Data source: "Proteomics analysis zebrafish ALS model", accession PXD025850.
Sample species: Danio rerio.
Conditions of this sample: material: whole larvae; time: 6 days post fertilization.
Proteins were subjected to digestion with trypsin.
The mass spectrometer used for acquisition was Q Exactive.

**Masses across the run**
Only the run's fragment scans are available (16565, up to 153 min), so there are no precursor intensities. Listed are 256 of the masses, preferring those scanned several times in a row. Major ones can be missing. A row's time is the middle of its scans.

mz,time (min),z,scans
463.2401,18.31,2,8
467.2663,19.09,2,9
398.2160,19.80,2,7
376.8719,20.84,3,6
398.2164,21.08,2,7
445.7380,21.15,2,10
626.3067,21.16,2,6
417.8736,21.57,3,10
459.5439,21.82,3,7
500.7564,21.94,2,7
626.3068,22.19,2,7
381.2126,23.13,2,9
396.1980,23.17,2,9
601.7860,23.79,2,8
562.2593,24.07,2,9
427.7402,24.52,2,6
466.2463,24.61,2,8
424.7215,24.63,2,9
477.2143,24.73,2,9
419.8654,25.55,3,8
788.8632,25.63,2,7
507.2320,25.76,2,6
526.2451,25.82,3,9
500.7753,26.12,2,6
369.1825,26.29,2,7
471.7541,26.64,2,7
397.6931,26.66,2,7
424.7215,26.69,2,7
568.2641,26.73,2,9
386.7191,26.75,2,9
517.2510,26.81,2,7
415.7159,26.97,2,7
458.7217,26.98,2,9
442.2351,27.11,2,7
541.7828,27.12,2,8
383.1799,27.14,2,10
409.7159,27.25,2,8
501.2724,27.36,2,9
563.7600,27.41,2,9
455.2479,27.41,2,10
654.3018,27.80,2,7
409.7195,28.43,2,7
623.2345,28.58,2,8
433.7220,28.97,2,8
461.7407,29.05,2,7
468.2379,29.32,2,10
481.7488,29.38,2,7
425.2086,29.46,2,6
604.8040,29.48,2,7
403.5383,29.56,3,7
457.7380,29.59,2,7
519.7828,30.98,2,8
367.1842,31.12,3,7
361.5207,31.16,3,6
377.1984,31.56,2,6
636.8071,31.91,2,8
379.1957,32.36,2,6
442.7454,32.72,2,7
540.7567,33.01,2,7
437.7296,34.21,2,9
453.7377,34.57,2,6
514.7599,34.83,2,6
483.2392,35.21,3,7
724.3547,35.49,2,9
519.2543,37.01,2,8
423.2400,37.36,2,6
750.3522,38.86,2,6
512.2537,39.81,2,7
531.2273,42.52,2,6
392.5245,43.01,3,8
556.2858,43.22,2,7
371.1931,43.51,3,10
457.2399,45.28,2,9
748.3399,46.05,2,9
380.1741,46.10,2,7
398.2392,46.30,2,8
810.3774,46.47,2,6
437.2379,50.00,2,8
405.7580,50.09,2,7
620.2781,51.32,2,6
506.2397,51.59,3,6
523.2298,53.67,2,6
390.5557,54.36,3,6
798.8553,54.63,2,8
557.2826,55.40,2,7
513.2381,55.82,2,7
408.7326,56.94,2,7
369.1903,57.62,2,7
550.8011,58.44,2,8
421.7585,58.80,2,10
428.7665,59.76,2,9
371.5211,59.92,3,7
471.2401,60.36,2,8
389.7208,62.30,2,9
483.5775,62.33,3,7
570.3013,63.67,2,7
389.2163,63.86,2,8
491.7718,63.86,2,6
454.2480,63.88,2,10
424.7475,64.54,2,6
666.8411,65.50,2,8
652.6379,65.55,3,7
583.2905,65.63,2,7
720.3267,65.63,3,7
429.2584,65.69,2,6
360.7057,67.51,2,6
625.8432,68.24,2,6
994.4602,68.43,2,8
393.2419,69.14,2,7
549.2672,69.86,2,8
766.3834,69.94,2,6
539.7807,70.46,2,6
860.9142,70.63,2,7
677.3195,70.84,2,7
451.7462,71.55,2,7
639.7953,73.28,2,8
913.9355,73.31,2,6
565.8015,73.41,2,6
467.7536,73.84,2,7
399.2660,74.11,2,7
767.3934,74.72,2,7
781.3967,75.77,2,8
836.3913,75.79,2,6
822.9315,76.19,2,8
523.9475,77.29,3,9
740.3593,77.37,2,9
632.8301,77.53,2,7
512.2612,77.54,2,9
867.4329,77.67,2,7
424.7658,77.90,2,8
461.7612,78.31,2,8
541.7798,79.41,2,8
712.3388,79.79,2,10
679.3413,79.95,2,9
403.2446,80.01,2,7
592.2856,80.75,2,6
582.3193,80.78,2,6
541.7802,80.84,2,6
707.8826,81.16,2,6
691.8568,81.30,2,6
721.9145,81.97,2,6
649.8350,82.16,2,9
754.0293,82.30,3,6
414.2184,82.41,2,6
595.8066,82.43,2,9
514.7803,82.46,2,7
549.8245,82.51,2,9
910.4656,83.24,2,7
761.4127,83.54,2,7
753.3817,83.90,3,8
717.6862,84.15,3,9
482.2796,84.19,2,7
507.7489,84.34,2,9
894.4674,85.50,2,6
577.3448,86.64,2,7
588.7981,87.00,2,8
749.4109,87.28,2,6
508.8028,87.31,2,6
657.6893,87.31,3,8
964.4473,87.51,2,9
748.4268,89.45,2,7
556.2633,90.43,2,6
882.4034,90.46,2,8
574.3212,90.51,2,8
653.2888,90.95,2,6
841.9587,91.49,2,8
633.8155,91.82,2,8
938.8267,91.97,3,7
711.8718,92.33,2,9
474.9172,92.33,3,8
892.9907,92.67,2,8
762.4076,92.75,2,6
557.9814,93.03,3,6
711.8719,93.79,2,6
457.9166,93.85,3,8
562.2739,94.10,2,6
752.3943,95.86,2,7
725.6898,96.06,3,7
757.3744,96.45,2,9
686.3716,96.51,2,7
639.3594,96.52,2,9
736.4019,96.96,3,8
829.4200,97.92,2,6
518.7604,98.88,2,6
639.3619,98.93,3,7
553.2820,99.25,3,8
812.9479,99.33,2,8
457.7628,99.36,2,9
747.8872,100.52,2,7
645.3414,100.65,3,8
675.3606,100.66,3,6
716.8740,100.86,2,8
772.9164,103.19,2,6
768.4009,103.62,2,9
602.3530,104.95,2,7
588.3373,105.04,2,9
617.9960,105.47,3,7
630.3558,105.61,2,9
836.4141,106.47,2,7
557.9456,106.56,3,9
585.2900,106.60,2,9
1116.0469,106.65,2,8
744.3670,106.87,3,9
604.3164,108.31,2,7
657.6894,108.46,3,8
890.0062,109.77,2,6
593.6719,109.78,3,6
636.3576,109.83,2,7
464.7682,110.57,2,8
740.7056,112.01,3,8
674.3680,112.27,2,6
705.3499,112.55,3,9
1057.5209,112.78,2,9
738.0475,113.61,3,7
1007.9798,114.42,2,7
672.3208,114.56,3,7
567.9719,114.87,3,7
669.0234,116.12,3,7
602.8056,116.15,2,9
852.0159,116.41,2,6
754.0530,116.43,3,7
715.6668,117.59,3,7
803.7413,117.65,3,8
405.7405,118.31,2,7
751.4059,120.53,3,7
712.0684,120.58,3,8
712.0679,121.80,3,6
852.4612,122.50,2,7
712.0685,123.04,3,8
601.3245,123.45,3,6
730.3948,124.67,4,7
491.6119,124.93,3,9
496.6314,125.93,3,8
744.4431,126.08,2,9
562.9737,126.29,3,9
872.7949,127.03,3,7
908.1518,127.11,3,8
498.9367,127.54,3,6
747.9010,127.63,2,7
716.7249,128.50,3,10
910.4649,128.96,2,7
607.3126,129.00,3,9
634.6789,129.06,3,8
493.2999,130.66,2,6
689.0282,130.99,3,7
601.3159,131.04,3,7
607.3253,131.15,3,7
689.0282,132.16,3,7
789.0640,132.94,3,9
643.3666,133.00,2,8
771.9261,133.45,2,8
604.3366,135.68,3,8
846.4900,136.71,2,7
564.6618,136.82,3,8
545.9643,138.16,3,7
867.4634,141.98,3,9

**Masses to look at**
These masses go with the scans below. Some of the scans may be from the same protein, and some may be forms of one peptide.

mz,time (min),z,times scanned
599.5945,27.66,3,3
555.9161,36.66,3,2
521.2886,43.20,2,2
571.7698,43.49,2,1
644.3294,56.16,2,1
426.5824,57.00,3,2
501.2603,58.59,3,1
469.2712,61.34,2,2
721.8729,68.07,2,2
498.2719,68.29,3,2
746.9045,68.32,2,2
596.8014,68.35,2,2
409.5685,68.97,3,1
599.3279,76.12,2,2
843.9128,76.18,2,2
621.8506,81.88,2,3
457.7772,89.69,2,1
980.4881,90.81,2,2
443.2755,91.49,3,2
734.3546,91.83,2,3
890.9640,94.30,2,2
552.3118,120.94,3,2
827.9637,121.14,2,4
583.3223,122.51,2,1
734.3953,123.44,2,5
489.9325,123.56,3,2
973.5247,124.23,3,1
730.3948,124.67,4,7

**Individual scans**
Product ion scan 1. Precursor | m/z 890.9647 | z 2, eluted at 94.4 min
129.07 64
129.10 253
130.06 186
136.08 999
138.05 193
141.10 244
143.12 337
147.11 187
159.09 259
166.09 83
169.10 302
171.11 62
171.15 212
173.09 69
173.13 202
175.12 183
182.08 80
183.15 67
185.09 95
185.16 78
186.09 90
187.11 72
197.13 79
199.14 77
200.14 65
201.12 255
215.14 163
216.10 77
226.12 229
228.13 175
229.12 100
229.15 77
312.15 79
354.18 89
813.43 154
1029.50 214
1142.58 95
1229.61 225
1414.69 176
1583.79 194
Matched peaks: 136.08: Y immonium, 171.15: a2+, 175.12: y1+, 199.14: b2+, 226.12: internal PAG, 354.18: internal PAGQ, 813.43: y7+, 1029.50: y9+, 1142.58: y10+, 1229.61: y11+, 1414.69: y13+
Potential peptides:
#1 VVPAGQSLSESYAGIFR, very likely, 90%
From: Calpain-12 isoform X1 (capn12, A0A8M2BLA7)

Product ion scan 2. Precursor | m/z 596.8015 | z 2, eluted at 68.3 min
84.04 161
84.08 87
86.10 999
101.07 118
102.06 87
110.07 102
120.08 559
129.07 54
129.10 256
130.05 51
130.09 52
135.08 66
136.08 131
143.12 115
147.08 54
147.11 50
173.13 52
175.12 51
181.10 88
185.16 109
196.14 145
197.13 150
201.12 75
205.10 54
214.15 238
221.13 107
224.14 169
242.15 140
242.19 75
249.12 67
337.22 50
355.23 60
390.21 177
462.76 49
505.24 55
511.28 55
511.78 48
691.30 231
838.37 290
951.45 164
Matched peaks: 84.04: E-H2O immonium, 86.10: L/I immonium, 101.07: a1+, 102.06: E immonium, 120.08: F immonium, 175.12: y1+, 205.10: internal FG, 214.15: a2+, 224.14: b2-H2O+, 242.15: b2+, 337.22: b3-H2O+, 355.23: b3+, 390.21: y4+, 505.24: y5+, 691.30: y7+, 838.37: y8+, 951.45: y9+
Potential peptides:
#1 QLIFGEDTGGR, near certain, 99%
From: Calpain-12 isoform X1 (capn12, A0A8M2BLA7)

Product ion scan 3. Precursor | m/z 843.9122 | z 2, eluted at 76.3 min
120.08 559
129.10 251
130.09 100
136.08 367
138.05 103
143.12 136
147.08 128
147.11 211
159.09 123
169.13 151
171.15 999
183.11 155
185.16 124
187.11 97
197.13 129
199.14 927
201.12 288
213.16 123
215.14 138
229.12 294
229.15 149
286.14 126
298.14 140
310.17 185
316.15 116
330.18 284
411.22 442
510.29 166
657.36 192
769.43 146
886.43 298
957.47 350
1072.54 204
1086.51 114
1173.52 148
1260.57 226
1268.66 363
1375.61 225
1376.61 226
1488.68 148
Matched peaks: 120.08: F immonium, 129.10: y1-H2O+, 130.09: y1-NH3+, 136.08: Y immonium, 147.11: y1+, 171.15: a2+, 183.11: internal VT-H2O, 185.16: internal VI-CO, 199.14: b2+, 201.12: internal VT, 213.16: internal VI, 229.12: internal ID, 298.14: internal IDS-H2O, 310.17: y2+, 316.15: internal IDS, 411.22: y3+, 510.29: y4+, 657.36: y5+, 886.43: y8+, 957.47: y9+, 1086.51: y10+, 1260.57: y12+, 1375.61: y13+, 1376.61: y13+ 13C, 1488.68: y14+
Potential peptides:
#1 VVIDSSEAGGDFVTYK, near certain, 99%
From: Complement C5 (c5, E7FCV2)

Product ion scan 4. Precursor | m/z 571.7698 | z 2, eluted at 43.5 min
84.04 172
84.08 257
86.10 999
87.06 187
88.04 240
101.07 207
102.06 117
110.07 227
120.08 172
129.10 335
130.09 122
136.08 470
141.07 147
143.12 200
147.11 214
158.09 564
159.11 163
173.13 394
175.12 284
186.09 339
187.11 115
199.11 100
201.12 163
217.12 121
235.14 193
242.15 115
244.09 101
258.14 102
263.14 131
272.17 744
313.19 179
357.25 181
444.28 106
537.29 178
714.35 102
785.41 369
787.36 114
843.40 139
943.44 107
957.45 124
Matched peaks: 84.04: E-H2O immonium, 84.08: K-NH3 immonium, 86.10: L/I immonium, 87.06: a1+, 88.04: D immonium, 102.06: E immonium, 129.10: y1-H2O+, 130.09: y1-NH3+, 147.11: y1+, 158.09: a2+, 186.09: b2+, 244.09: internal AGD, 357.25: y3+, 444.28: y4+, 785.41: y7+, 957.45: y9+
Potential peptides:
#1 NAGDPEDSPIK, near certain, 99%
From: Olfactory marker protein a (ompa, Q4QRD6)

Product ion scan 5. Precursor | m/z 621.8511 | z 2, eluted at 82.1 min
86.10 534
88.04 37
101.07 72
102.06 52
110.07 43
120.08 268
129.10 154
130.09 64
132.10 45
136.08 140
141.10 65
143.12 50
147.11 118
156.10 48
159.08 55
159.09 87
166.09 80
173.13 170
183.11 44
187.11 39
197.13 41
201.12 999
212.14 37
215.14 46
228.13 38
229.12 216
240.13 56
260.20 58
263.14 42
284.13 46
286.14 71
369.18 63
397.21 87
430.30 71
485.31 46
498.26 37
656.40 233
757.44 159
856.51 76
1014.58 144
Matched peaks: 86.10: L/I immonium, 88.04: a1+, 102.06: E immonium, 129.10: y1-H2O+, 130.09: y1-NH3+, 147.11: y1+, 159.08: internal GT, 201.12: a2+, 229.12: b2+, 260.20: y2+, 284.13: internal PEG, 286.14: b3+, 369.18: b4-H2O+, 397.21: internal PEGL, 430.30: y4+, 656.40: y6+, 757.44: y7+, 856.51: y8+, 1014.58: y10+
Potential peptides:
#1 DIGTVTPEGLIK, near certain, 99%
From: Calpain-12 isoform X1 (capn12, A0A8M2BLA7)

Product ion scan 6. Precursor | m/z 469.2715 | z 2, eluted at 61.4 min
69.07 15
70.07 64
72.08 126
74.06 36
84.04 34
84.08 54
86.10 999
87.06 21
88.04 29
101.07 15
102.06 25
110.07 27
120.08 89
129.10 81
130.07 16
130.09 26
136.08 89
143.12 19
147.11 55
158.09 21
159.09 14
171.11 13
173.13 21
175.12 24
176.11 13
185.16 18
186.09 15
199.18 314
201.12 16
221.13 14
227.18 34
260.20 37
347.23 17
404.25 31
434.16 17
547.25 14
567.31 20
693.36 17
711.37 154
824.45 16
Matched peaks: 84.08: K-NH3 immonium, 86.10: L/I immonium, 129.10: y1-H2O+, 130.09: y1-NH3+, 136.08: Y immonium, 143.12: internal IG-CO, 147.11: y1+, 171.11: internal IG, 173.13: internal SL-CO, 199.18: a2+, 201.12: internal SL, 227.18: b2+, 260.20: y2+, 347.23: y3+, 404.25: y4+, 567.31: y5+, 693.36: y7-H2O+, 711.37: y7+, 824.45: y8+
Potential peptides:
#1 LIGSYGSLK, near certain, 99%
From: Calpain-12 isoform X1 (capn12, A0A8M2BLA7)

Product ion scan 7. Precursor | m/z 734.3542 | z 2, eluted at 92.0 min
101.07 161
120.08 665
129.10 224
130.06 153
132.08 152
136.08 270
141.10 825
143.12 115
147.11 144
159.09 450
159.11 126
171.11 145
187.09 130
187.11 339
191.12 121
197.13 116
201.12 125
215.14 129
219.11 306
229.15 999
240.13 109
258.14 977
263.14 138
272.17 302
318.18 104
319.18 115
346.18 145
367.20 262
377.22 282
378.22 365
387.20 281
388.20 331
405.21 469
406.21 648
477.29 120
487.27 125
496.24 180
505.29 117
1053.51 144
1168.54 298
Matched peaks: 129.10: y1-H2O+, 136.08: Y immonium, 147.11: y1+, 159.09: W immonium, 272.17: a2+, 367.20: y3+, 387.20: a3+, 496.24: y4+, 1053.51: y9+, 1168.54: y10+
Potential peptides:
#1 IWDSDELLEGYK, very likely, 90%
From: Asparagine--tRNA ligase, cytoplasmic (nars1, A0A8N7TDX3)

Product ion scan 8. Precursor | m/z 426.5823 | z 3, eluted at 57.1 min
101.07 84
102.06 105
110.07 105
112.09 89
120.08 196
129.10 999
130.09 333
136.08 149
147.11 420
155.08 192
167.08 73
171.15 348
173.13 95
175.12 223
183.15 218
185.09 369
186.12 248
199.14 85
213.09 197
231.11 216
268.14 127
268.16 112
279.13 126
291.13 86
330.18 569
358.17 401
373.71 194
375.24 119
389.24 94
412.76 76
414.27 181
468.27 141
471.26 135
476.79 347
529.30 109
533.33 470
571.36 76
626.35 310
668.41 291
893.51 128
Matched peaks: 101.07: Q immonium, 112.09: R-NH3 immonium, 175.12: y1+, 185.09: a2+, 213.09: b2+, 375.24: y3+, 412.76: y7++, 468.27: y8-NH3++, 476.79: y8++, 533.33: y9++, 571.36: y5+, 668.41: y6+
Potential peptides:
#1 DPIQRPPVISR, near certain, 99%
From: Collagen alpha-1(XVIII) chain (col18a1a, A0A8M9QJR2)

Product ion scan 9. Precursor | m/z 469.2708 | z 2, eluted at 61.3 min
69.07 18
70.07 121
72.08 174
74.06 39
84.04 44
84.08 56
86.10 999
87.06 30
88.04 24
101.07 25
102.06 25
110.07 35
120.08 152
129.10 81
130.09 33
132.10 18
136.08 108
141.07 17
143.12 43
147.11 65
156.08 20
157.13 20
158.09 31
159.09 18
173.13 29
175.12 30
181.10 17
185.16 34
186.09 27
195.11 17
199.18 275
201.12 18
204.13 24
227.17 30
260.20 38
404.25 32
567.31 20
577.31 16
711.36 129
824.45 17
The same precursor as scan 6 and at about the same time. Recurring here: that scan's b2+, y1+, y2+, y4+, y5+, y7+ and y8+.
Matched peaks: 84.08: K-NH3 immonium, 86.10: L/I immonium, 129.10: y1-H2O+, 130.09: y1-NH3+, 136.08: Y immonium, 147.11: y1+, 173.13: internal SL-CO, 199.18: a2+, 201.12: internal SL, 227.17: b2+, 260.20: y2+, 404.25: y4+, 567.31: y5+, 711.36: y7+, 824.45: y8+
Potential peptides:
#1 LIGSYGSLK, near certain, 99%
From: Calpain-12 isoform X1 (capn12, A0A8M2BLA7)

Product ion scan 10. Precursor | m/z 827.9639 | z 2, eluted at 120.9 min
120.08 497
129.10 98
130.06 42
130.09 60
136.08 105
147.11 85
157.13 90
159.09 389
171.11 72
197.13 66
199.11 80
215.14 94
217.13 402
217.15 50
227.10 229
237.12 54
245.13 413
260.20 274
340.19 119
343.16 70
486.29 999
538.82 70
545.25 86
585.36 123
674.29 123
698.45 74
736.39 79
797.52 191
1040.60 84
Matched peaks: 120.08: F immonium, 129.10: y1-H2O+, 130.09: y1-NH3+, 147.11: y1+, 157.13: a2+, 159.09: W immonium, 197.13: internal VP, 199.11: internal PE-CO, 217.13: internal PF-CO, 227.10: internal PE, 245.13: internal PF, 260.20: y2+, 340.19: internal PEI, 343.16: internal NEV, 486.29: y4+, 545.25: internal PFWN, 585.36: y5+, 674.29: internal PFWNE, 698.45: y6+, 797.52: y7+, 1040.60: y9+
Potential peptides:
#1 ALPFWNEVIVPEIK, near certain, 99%
From: Phosphoglycerate mutase (pgam2, Q7T3G4)

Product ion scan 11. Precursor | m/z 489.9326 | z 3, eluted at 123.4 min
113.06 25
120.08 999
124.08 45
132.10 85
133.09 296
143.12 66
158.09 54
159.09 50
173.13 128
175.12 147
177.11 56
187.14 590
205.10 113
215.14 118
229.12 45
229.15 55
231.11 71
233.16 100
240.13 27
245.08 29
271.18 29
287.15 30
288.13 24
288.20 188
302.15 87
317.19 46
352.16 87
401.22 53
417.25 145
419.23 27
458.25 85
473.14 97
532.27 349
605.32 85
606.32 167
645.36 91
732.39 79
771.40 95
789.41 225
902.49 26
Matched peaks: 120.08: F immonium, 158.09: y1-NH3+, 175.12: y1+, 187.14: a2+, 205.10: internal FG, 215.14: b2+, 229.12: internal ID, 245.08: internal DE, 271.18: y2-NH3+, 288.20: y2+, 352.16: internal FGF, 401.22: b4-H2O+, 417.25: y3+, 419.23: b4+, 532.27: y4+, 645.36: y5+, 732.39: y6+, 771.40: y7-H2O+, 789.41: y7+, 902.49: y8+
Potential peptides:
#1 TLFGFIGSIDELR, near certain, 99%
From: Serine/arginine-rich splicing factor 11 (srsf11, Q803U8)

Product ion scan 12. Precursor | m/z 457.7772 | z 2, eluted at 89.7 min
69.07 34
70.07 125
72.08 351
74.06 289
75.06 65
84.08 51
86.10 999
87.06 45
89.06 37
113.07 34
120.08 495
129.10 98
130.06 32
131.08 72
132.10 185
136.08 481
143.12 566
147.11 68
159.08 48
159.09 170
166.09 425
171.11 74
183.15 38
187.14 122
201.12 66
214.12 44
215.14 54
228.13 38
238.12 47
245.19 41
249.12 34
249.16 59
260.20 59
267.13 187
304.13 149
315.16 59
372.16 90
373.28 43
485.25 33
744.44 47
Matched peaks: 84.08: K-NH3 immonium, 86.10: L/I immonium, 87.06: N immonium, 129.10: y1-H2O+, 143.12: a2+, 147.11: y1+, 159.09: W immonium, 171.11: b2+, 260.20: y2+, 372.16: internal NAW, 373.28: y3+, 485.25: internal INAW, 744.44: y6+
Potential peptides:
#1 GINAWLLK, very likely, 95%
From: Calpain-12 isoform X1 (capn12, A0A8M2BLA7)

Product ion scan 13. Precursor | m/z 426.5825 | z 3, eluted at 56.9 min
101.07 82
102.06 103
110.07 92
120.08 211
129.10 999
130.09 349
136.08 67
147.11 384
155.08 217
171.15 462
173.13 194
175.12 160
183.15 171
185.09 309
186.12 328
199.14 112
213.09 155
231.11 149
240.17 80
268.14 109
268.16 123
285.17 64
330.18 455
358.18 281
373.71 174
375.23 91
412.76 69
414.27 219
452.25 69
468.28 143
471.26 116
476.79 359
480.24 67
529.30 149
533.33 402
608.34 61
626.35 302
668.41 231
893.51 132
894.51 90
Same precursor as scan 8 and at about the same time. The peaks in common include that scan's b2+, y1+, y3+, y6+, y7++, y8++ and y9++.
Matched peaks: 101.07: Q immonium, 175.12: y1+, 185.09: a2+, 213.09: b2+, 375.23: y3+, 412.76: y7++, 468.28: y8-NH3++, 476.79: y8++, 533.33: y9++, 668.41: y6+
Potential peptides:
#1 DPIQRPPVISR, near certain, 99%
From: Collagen alpha-1(XVIII) chain (col18a1a, A0A8M9QJR2)

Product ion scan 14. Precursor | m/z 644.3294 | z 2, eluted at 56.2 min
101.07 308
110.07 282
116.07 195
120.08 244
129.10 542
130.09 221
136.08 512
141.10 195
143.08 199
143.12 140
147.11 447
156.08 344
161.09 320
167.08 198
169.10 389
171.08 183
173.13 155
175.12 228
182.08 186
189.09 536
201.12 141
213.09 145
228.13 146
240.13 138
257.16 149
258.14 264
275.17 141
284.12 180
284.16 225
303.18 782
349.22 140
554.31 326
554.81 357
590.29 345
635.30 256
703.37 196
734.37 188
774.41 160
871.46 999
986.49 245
Matched peaks: 101.07: Q immonium, 161.09: a2+, 171.08: b2-H2O+, 175.12: y1+, 189.09: b2+, 284.12: internal DPA, 284.16: b3-H2O+, 303.18: y2+, 590.29: y5+, 703.37: y6+, 774.41: y7+, 871.46: y8+, 986.49: y9+
Potential peptides:
#1 STIDPAITADQR, near certain, 99%
From: Complement C5 (c5, E7FCV2)

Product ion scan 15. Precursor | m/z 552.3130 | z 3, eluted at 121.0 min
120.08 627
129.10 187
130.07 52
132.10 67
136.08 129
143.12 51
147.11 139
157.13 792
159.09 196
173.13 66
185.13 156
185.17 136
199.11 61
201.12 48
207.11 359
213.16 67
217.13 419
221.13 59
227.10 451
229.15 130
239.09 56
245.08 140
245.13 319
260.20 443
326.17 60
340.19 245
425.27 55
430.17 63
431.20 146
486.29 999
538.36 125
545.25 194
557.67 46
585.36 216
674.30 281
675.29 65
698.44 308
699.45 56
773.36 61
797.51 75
The same neutral mass as scan 10, at another charge and at about the same time. Shared peaks include that scan's y1+, y2+, y4+, y5+, y6+ and y7+.
Matched peaks: 120.08: F immonium, 129.10: y1-H2O+, 147.11: y1+, 157.13: a2+, 159.09: W immonium, 185.13: b2+, 185.17: internal VI-CO, 199.11: internal PE-CO, 213.16: internal VI, 217.13: internal PF-CO, 227.10: internal PE, 245.13: internal PF, 260.20: y2+, 326.17: internal VPE, 340.19: internal PEI, 430.17: internal WNE, 431.20: internal PFW, 486.29: y4+, 545.25: internal PFWN, 585.36: y5+, 674.30: internal PFWNE, 698.44: y6+, 773.36: internal PFWNEV, 797.51: y7+
Potential peptides:
#1 ALPFWNEVIVPEIK, near certain, 99%
From: Phosphoglycerate mutase (pgam2, Q7T3G4)

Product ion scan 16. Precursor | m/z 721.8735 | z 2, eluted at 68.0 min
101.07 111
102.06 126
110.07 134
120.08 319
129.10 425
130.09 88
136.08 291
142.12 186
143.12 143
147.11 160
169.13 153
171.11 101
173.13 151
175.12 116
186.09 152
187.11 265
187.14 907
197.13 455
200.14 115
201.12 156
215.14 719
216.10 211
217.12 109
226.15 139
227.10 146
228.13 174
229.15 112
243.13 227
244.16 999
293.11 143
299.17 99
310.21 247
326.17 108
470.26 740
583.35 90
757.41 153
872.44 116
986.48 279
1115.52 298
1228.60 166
Matched peaks: 102.06: E immonium, 129.10: y1-H2O+, 130.09: y1-NH3+, 147.11: y1+, 173.13: internal SL-CO, 187.14: a2+, 197.13: b2-H2O+, 201.12: internal SL, 215.14: b2+, 226.15: y2-H2O+, 227.10: internal PE, 243.13: internal IE, 244.16: y2+, 310.21: b3-H2O+, 470.26: y4+, 583.35: y5+, 757.41: y7+, 872.44: y8+, 986.48: y9+, 1115.52: y10+, 1228.60: y11+
Potential peptides:
#1 ITIENDSSLPEPK, near certain, 99%
From: Asparagine--tRNA ligase, cytoplasmic (nars1, A0A8N7TDX3)

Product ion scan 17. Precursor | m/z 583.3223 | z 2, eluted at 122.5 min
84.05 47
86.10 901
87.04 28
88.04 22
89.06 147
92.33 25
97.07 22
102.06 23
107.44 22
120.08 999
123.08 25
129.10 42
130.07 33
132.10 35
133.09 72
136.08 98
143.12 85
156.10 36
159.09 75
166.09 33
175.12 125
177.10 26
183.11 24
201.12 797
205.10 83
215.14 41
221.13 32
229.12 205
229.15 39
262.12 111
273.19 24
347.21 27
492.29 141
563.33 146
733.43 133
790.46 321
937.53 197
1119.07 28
Matched peaks: 86.10: L/I immonium, 88.04: a1+, 120.08: F immonium, 175.12: y1+, 177.10: internal FG-CO, 201.12: a2+, 205.10: internal FG, 229.12: b2+, 262.12: internal FGG, 492.29: y4+, 563.33: y5+, 733.43: y7+, 790.46: y8+, 937.53: y9+
Potential peptides:
#1 DIFGGLAGFLR, near certain, 99%
From: Large neutral amino acids transporter small subunit 2 (slc7a8a, E7EXU6)

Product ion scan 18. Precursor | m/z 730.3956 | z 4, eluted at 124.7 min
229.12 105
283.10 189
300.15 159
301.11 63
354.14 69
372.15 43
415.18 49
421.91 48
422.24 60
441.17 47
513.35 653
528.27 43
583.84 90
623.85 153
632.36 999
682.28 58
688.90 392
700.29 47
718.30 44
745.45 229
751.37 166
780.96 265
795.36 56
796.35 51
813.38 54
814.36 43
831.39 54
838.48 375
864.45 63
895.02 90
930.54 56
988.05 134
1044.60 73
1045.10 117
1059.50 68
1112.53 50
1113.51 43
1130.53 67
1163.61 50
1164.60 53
Matched peaks: 229.12: internal LD, 283.10: b3-H2O+, 300.15: internal LDA, 301.11: b3+, 354.14: b4-H2O+, 372.15: b4+, 415.18: internal DALD, 421.91: y11+++, 422.24: y11+++ 13C, 441.17: b5-H2O+, 513.35: y4+, 583.84: y10++, 623.85: y11-NH3++, 632.36: y11++, 688.90: y12++, 700.29: b8-H2O+, 718.30: b8+, 745.45: y13++, 780.96: y14++, 813.38: b9-H2O+, 814.36: b9-NH3+, 831.39: b9+, 838.48: y15++, 895.02: y16++, 930.54: y17++, 988.05: y18++, 1044.60: y19++, 1045.10: y19++ 13C, 1059.50: b11+, 1112.53: b12-H2O+, 1113.51: b12-NH3+, 1130.53: b12+
Potential peptides:
#1 EGNASGTTLLDALDAILPPSRPTDKPLR, near certain, 99%
From: Elongation factor 1-alpha (eef1a, Q92005)

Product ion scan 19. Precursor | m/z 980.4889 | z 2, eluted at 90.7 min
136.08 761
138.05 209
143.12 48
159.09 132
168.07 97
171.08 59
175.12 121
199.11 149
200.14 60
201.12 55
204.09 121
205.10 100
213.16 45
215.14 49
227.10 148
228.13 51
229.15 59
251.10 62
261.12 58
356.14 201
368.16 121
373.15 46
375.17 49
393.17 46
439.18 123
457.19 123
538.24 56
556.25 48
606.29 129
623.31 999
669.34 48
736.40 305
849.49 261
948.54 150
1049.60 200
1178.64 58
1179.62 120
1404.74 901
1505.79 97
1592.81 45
Matched peaks: 136.08: Y immonium, 175.12: y1+, 199.11: internal TP, 201.12: internal TV, 205.10: b2+, 213.16: internal VI, 227.10: internal PE, 251.10: internal YS, 356.14: internal PEE, 368.16: b3+, 457.19: internal TPEE, 538.24: b5-H2O+, 606.29: y5-NH3+, 623.31: y5+, 669.34: internal PEETVI, 736.40: y6+, 849.49: y7+, 948.54: y8+, 1049.60: y9+, 1178.64: y10+, 1404.74: y12+, 1505.79: y13+, 1592.81: y14+
Potential peptides:
#1 FGYSTPEETVIIPSTYR, near certain, 99%
From: Complement C5 (c5, E7FCV2)

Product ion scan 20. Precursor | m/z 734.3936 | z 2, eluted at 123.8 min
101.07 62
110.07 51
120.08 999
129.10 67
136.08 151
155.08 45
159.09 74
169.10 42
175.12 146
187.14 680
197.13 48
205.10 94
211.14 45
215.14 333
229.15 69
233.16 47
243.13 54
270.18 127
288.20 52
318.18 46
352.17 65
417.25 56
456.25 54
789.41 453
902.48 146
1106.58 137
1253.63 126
The same neutral mass as scan 11, at another charge and at about the same time. The peaks in common include scan 11's b2+, y1+, y2+, y3+, y7+ and y8+.
Matched peaks: 120.08: F immonium, 175.12: y1+, 187.14: a2+, 197.13: b2-H2O+, 205.10: internal FG, 215.14: b2+, 243.13: internal EL, 288.20: y2+, 318.18: internal LFG, 352.17: internal FGF, 417.25: y3+, 789.41: y7+, 902.48: y8+, 1106.58: y10+, 1253.63: y11+
Potential peptides:
#1 TLFGFIGSIDELR, near certain, 99%
From: Serine/arginine-rich splicing factor 11 (srsf11, Q803U8)

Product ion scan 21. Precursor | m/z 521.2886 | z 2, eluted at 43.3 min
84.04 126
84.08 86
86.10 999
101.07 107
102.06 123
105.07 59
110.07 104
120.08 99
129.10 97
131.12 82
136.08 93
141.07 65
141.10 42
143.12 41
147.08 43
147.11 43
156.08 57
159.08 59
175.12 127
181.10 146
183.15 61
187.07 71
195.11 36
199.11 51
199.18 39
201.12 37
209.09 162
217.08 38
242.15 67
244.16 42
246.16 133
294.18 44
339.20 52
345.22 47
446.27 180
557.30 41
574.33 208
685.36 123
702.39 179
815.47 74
Matched peaks: 84.04: E-H2O immonium, 86.10: L/I immonium, 101.07: Q immonium, 102.06: a1+, 175.12: y1+, 199.11: a2+, 201.12: internal TV, 209.09: b2-H2O+, 242.15: internal IQ, 246.16: y2+, 339.20: internal PIQ, 345.22: y3+, 446.27: y4+, 557.30: y5-NH3+, 574.33: y5+, 685.36: y6-NH3+, 702.39: y6+, 815.47: y7+
Potential peptides:
#1 EPIQQTVAR, near certain, 99%
From: Collagen alpha-1(XVIII) chain (col18a1a, A0A8M9QJR2)

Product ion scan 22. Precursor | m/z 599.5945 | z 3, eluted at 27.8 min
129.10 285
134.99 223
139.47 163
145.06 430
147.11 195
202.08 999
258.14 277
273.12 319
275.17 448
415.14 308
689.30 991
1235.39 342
Matched peaks: 129.10: y1-H2O+, 145.06: b2+, 147.11: y1+, 202.08: b3+, 258.14: y2-NH3+, 273.12: b4+, 275.17: y2+, 415.14: internal PDSD, 689.30: y6+
Potential peptides:
#1 SGGATGGHGPEAEPDSDQK, very likely, 90%
From: Serine/arginine repetitive matrix protein 1 (srrm1, E7F1X7)

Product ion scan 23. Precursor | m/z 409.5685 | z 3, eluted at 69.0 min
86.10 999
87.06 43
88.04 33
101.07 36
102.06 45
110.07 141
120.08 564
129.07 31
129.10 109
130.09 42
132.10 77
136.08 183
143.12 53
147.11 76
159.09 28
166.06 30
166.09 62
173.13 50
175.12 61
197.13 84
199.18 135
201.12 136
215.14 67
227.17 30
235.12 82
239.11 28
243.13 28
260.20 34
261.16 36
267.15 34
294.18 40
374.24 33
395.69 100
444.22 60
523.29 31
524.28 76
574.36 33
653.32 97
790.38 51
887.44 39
Matched peaks: 86.10: L/I immonium, 102.06: E immonium, 110.07: H immonium, 136.08: Y immonium, 175.12: y1+, 199.18: a2+, 227.17: b2+, 235.12: internal PH, 395.69: y6++, 444.22: y7++, 524.28: y4+, 653.32: y5+, 790.38: y6+, 887.44: y7+
Potential peptides:
#1 LLLPHESVYR, near certain, 99%
From: Olfactory marker protein a (ompa, Q4QRD6)

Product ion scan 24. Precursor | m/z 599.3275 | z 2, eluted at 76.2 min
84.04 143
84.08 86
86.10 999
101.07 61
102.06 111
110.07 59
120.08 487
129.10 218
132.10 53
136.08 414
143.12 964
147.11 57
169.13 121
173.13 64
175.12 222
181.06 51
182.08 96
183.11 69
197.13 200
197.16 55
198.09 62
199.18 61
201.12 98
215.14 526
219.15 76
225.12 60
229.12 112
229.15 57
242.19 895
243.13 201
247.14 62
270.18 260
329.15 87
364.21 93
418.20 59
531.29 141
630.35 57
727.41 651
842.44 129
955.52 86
Matched peaks: 84.04: E-H2O immonium, 86.10: L/I immonium, 101.07: Q immonium, 102.06: a1+, 169.13: internal PV-CO, 175.12: y1+, 197.13: internal PV, 201.12: internal LD-CO, 215.14: a2+, 225.12: b2-H2O+, 229.12: internal LD, 243.13: b2+, 364.21: y6++, 418.20: y3+, 531.29: y4+, 630.35: y5+, 727.41: y6+, 842.44: y7+, 955.52: y8+
Potential peptides:
#1 ELLDPVIQDR, near certain, 99%
From: Creatine kinase, brain a isoform X2 (ckba, A0AC58H1L3)

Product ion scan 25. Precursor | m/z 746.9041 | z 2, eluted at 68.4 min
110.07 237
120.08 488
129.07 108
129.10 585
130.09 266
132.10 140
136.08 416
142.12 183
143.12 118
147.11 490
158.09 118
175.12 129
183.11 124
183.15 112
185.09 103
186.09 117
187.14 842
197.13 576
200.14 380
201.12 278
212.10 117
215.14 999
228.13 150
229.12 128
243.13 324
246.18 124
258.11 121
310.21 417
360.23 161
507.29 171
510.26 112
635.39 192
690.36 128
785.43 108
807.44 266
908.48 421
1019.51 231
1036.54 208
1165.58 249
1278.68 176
Matched peaks: 120.08: F immonium, 129.10: y1-H2O+, 130.09: y1-NH3+, 147.11: y1+, 187.14: a2+, 197.13: b2-H2O+, 215.14: b2+, 243.13: internal LE, 246.18: y2+, 258.11: internal EQ, 310.21: b3-H2O+, 360.23: y3+, 507.29: y4+, 510.26: y9-NH3++, 635.39: y5+, 690.36: y12++, 807.44: y7+, 908.48: y8+, 1019.51: y9-NH3+, 1036.54: y9+, 1165.58: y10+, 1278.68: y11+
Potential peptides:
#1 ITLEQTGDKFNVK, near certain, 99%
From: Fatty acid-binding protein, intestinal (fabp2, Q8AX65)

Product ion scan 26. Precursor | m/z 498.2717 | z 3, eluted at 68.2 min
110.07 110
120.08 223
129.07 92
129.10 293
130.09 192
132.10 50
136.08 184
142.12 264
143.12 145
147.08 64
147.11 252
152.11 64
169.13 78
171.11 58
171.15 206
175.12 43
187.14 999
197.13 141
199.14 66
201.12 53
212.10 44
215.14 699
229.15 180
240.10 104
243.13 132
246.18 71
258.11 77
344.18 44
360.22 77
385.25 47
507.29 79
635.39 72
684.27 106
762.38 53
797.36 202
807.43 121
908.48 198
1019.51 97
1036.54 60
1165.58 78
The same neutral mass as scan 25, at another charge and at about the same time. The peaks in common include that scan's y2+, y3+, y4+, y5+, y7+, y8+, y9+ and y10+.
Matched peaks: 120.08: F immonium, 129.10: y1-H2O+, 130.09: y1-NH3+, 147.11: y1+, 187.14: a2+, 197.13: b2-H2O+, 215.14: b2+, 229.15: y2-NH3+, 240.10: internal EQ-H2O, 243.13: internal LE, 246.18: y2+, 258.11: internal EQ, 344.18: internal TLE, 360.22: y3+, 507.29: y4+, 635.39: y5+, 807.43: y7+, 908.48: y8+, 1019.51: y9-NH3+, 1036.54: y9+, 1165.58: y10+
Potential peptides:
#1 ITLEQTGDKFNVK, near certain, 99%
From: Fatty acid-binding protein, intestinal (fabp2, Q8AX65)

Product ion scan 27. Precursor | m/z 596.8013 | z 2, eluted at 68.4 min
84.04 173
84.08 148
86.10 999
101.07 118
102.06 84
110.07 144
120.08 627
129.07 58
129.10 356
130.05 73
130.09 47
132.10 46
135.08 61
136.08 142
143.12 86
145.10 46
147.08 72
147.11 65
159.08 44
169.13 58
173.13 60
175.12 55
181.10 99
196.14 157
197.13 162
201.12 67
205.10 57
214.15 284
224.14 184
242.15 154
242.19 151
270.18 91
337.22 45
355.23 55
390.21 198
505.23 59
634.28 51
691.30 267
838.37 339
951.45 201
The same precursor as scan 2 and at about the same time. Shared peaks include scan 2's b2+, b3+, y1+, y4+, y5+, y7+, y8+ and y9+.
Matched peaks: 84.04: E-H2O immonium, 86.10: L/I immonium, 101.07: a1+, 102.06: E immonium, 120.08: F immonium, 159.08: internal TG, 175.12: y1+, 205.10: internal FG, 214.15: a2+, 224.14: b2-H2O+, 242.15: b2+, 337.22: b3-H2O+, 355.23: b3+, 390.21: y4+, 505.23: y5+, 634.28: y6+, 691.30: y7+, 838.37: y8+, 951.45: y9+
Potential peptides:
#1 QLIFGEDTGGR, near certain, 99%
From: Calpain-12 isoform X1 (capn12, A0A8M2BLA7)

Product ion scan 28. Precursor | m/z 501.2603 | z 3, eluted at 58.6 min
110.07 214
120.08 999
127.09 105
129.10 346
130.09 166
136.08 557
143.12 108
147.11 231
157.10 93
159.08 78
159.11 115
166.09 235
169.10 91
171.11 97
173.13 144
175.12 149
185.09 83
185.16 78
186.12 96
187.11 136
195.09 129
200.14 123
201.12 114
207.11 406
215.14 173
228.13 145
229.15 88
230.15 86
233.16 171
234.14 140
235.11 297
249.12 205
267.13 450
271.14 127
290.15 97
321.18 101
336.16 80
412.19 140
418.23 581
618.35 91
Matched peaks: 110.07: H immonium, 120.08: F immonium, 129.10: y1-H2O+, 130.09: y1-NH3+, 147.11: y1+, 233.16: a2+, 234.14: y2+, 321.18: y3+, 418.23: y4+, 618.35: y6+
Potential peptides:
#1 FLGHQDSVTVPSSK, very likely, 90%
From: Complement C5 (c5, E7FCV2)

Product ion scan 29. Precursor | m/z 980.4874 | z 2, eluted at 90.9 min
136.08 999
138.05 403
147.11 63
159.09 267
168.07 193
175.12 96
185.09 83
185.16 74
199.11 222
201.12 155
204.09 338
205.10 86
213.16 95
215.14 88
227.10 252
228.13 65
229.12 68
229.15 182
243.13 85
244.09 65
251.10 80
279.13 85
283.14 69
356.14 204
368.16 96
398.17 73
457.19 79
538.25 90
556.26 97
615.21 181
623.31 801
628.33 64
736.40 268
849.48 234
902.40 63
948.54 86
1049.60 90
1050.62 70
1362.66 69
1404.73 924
The same precursor as scan 19 and at about the same time. Recurring here: that scan's b3+, y1+, y5+, y6+, y7+, y8+, y9+ and y12+.
Matched peaks: 136.08: Y immonium, 175.12: y1+, 185.09: internal PS, 185.16: internal VI-CO, 199.11: internal TP, 201.12: internal TV, 205.10: b2+, 213.16: internal VI, 227.10: internal PE, 251.10: internal YS, 356.14: internal PEE, 368.16: b3+, 457.19: internal TPEE, 623.31: y5+, 736.40: y6+, 849.48: y7+, 948.54: y8+, 1049.60: y9+, 1404.73: y12+
Potential peptides:
#1 FGYSTPEETVIIPSTYR, near certain, 99%
From: Complement C5 (c5, E7FCV2)

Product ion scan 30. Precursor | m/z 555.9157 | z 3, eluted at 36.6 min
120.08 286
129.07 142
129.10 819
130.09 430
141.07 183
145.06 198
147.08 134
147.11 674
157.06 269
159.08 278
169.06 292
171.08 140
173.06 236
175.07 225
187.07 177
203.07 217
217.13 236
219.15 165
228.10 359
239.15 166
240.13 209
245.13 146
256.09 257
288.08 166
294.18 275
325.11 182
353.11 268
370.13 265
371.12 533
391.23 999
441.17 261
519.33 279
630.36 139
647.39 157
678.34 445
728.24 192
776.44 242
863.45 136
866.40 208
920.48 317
Matched peaks: 120.08: F immonium, 129.10: y1-H2O+, 130.09: y1-NH3+, 145.06: internal GS, 147.11: y1+, 159.08: internal DA-CO, 169.06: b2-NH3+, 173.06: internal DG, 175.07: internal SD-CO, 187.07: internal DA, 203.07: internal SD, 217.13: internal PF-CO, 245.13: internal PF, 256.09: b3-NH3+, 288.08: internal DGD, 294.18: y2+, 370.13: b4-H2O+, 371.12: b4-NH3+, 391.23: y3+, 441.17: b5-H2O+, 519.33: y4+, 630.36: y5-NH3+, 647.39: y5+, 728.24: b8-H2O+, 863.45: y7+, 920.48: y8+
Potential peptides:
#1 QGSDADGDGSEQKPFK, near certain, 99%
From: Asparagine--tRNA ligase, cytoplasmic (nars1, A0A8N7TDX3)

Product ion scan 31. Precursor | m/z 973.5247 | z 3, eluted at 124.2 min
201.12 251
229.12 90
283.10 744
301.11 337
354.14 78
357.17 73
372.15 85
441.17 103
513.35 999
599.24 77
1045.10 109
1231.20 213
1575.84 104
The same neutral mass as scan 18, at another charge and at about the same time. Recurring here: scan 18's b3+, b4+ and y4+.
Matched peaks: 201.12: internal LD-CO, 229.12: internal LD, 283.10: b3-H2O+, 301.11: b3+, 354.14: b4-H2O+, 372.15: b4+, 441.17: b5-H2O+, 513.35: y4+, 599.24: b7-H2O+
Potential peptides:
#1 EGNASGTTLLDALDAILPPSRPTDKPLR, toss-up, 60%
From: Elongation factor 1-alpha (eef1a, Q92005), if the peptide is right

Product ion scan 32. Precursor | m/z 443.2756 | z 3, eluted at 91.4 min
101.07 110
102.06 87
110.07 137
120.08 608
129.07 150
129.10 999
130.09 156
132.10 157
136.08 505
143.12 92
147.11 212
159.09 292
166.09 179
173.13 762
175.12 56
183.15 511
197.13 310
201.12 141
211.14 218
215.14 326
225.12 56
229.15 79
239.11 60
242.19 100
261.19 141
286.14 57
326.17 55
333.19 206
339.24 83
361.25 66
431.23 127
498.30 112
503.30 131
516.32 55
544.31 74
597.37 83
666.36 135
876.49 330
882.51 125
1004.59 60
Matched peaks: 129.10: y1-H2O+, 130.09: y1-NH3+, 136.08: Y immonium, 147.11: y1+, 159.09: W immonium, 183.15: a2+, 211.14: b2+, 333.19: y2+, 339.24: internal PLK, 431.23: internal PIYG, 503.30: y4+, 544.31: internal PIYGI, 666.36: y5+, 876.49: y7+, 1004.59: y8+
Potential peptides:
#1 IPLKPIYGIWK, near certain, 99%
From: Complement C5 (c5, E7FCV2)

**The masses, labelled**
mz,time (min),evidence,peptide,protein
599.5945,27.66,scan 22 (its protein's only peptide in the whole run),SGGATGGHGPEAEPDSDQK,srrm1 (rests on one peptide)
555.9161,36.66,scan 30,QGSDADGDGSEQKPFK,nars1
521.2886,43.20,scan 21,EPIQQTVAR,col18a1a
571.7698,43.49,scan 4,NAGDPEDSPIK,ompa
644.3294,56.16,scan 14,STIDPAITADQR,Complement C5 (E7FCV2)
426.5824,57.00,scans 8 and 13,DPIQRPPVISR,col18a1a
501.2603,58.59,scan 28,FLGHQDSVTVPSSK,Complement C5 (E7FCV2)
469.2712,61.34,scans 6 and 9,LIGSYGSLK,capn12
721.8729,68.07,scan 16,ITIENDSSLPEPK,nars1
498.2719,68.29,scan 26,ITLEQTGDKFNVK,fabp2
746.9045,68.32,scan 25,ITLEQTGDKFNVK,fabp2
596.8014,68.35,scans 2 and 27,QLIFGEDTGGR,capn12
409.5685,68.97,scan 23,LLLPHESVYR,ompa
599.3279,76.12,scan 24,ELLDPVIQDR,ckba
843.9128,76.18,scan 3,VVIDSSEAGGDFVTYK,Complement C5 (E7FCV2)
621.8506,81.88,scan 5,DIGTVTPEGLIK,capn12
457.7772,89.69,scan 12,GINAWLLK,capn12
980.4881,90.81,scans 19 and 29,FGYSTPEETVIIPSTYR,Complement C5 (E7FCV2)
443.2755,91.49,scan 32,IPLKPIYGIWK,Complement C5 (E7FCV2)
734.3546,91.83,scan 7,IWDSDELLEGYK,nars1
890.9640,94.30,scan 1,VVPAGQSLSESYAGIFR,capn12
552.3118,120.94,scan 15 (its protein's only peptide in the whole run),ALPFWNEVIVPEIK,pgam2 (rests on one peptide)
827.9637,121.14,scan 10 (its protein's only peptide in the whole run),ALPFWNEVIVPEIK,pgam2 (rests on one peptide)
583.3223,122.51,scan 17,DIFGGLAGFLR,slc7a8a
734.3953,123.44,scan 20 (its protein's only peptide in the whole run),TLFGFIGSIDELR,srsf11 (rests on one peptide)
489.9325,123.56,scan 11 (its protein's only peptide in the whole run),TLFGFIGSIDELR,srsf11 (rests on one peptide)
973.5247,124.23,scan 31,EGNASGTTLLDALDAILPPSRPTDKPLR (uncertain),"eef1a, if the peptide is right"
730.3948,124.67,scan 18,EGNASGTTLLDALDAILPPSRPTDKPLR,eef1a

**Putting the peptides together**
- Scans 1, 2, 5, 6, 9, 12 and 27: 5 peptides of Calpain-12 isoform X1 (capn12, A0A8M2BLA7). These scans cover residues 107-123, 171-179, 233-244, 597-607 and 706-713 of its 717 residues.
- Scans 3, 14, 19, 28, 29 and 32: 5 peptides of Complement C5 (c5, E7FCV2). These scans cover residues 189-199, 268-284, 405-418, 1556-1567 and 1582-1597 of its 1704 residues.
- Scans 4 and 23: 2 peptides of Olfactory marker protein a (ompa, Q4QRD6). These scans cover residues 39-48 and 102-112 of its 159 residues.
- Scans 7, 16 and 30: 3 peptides of Asparagine--tRNA ligase, cytoplasmic (nars1, A0A8N7TDX3). These scans cover residues 67-82, 156-168 and 534-545 of its 603 residues.
- Scans 8, 13 and 21: 2 peptides of Collagen alpha-1(XVIII) chain (col18a1a, A0A8M9QJR2). These scans cover residues 569-588 of its 1645 residues.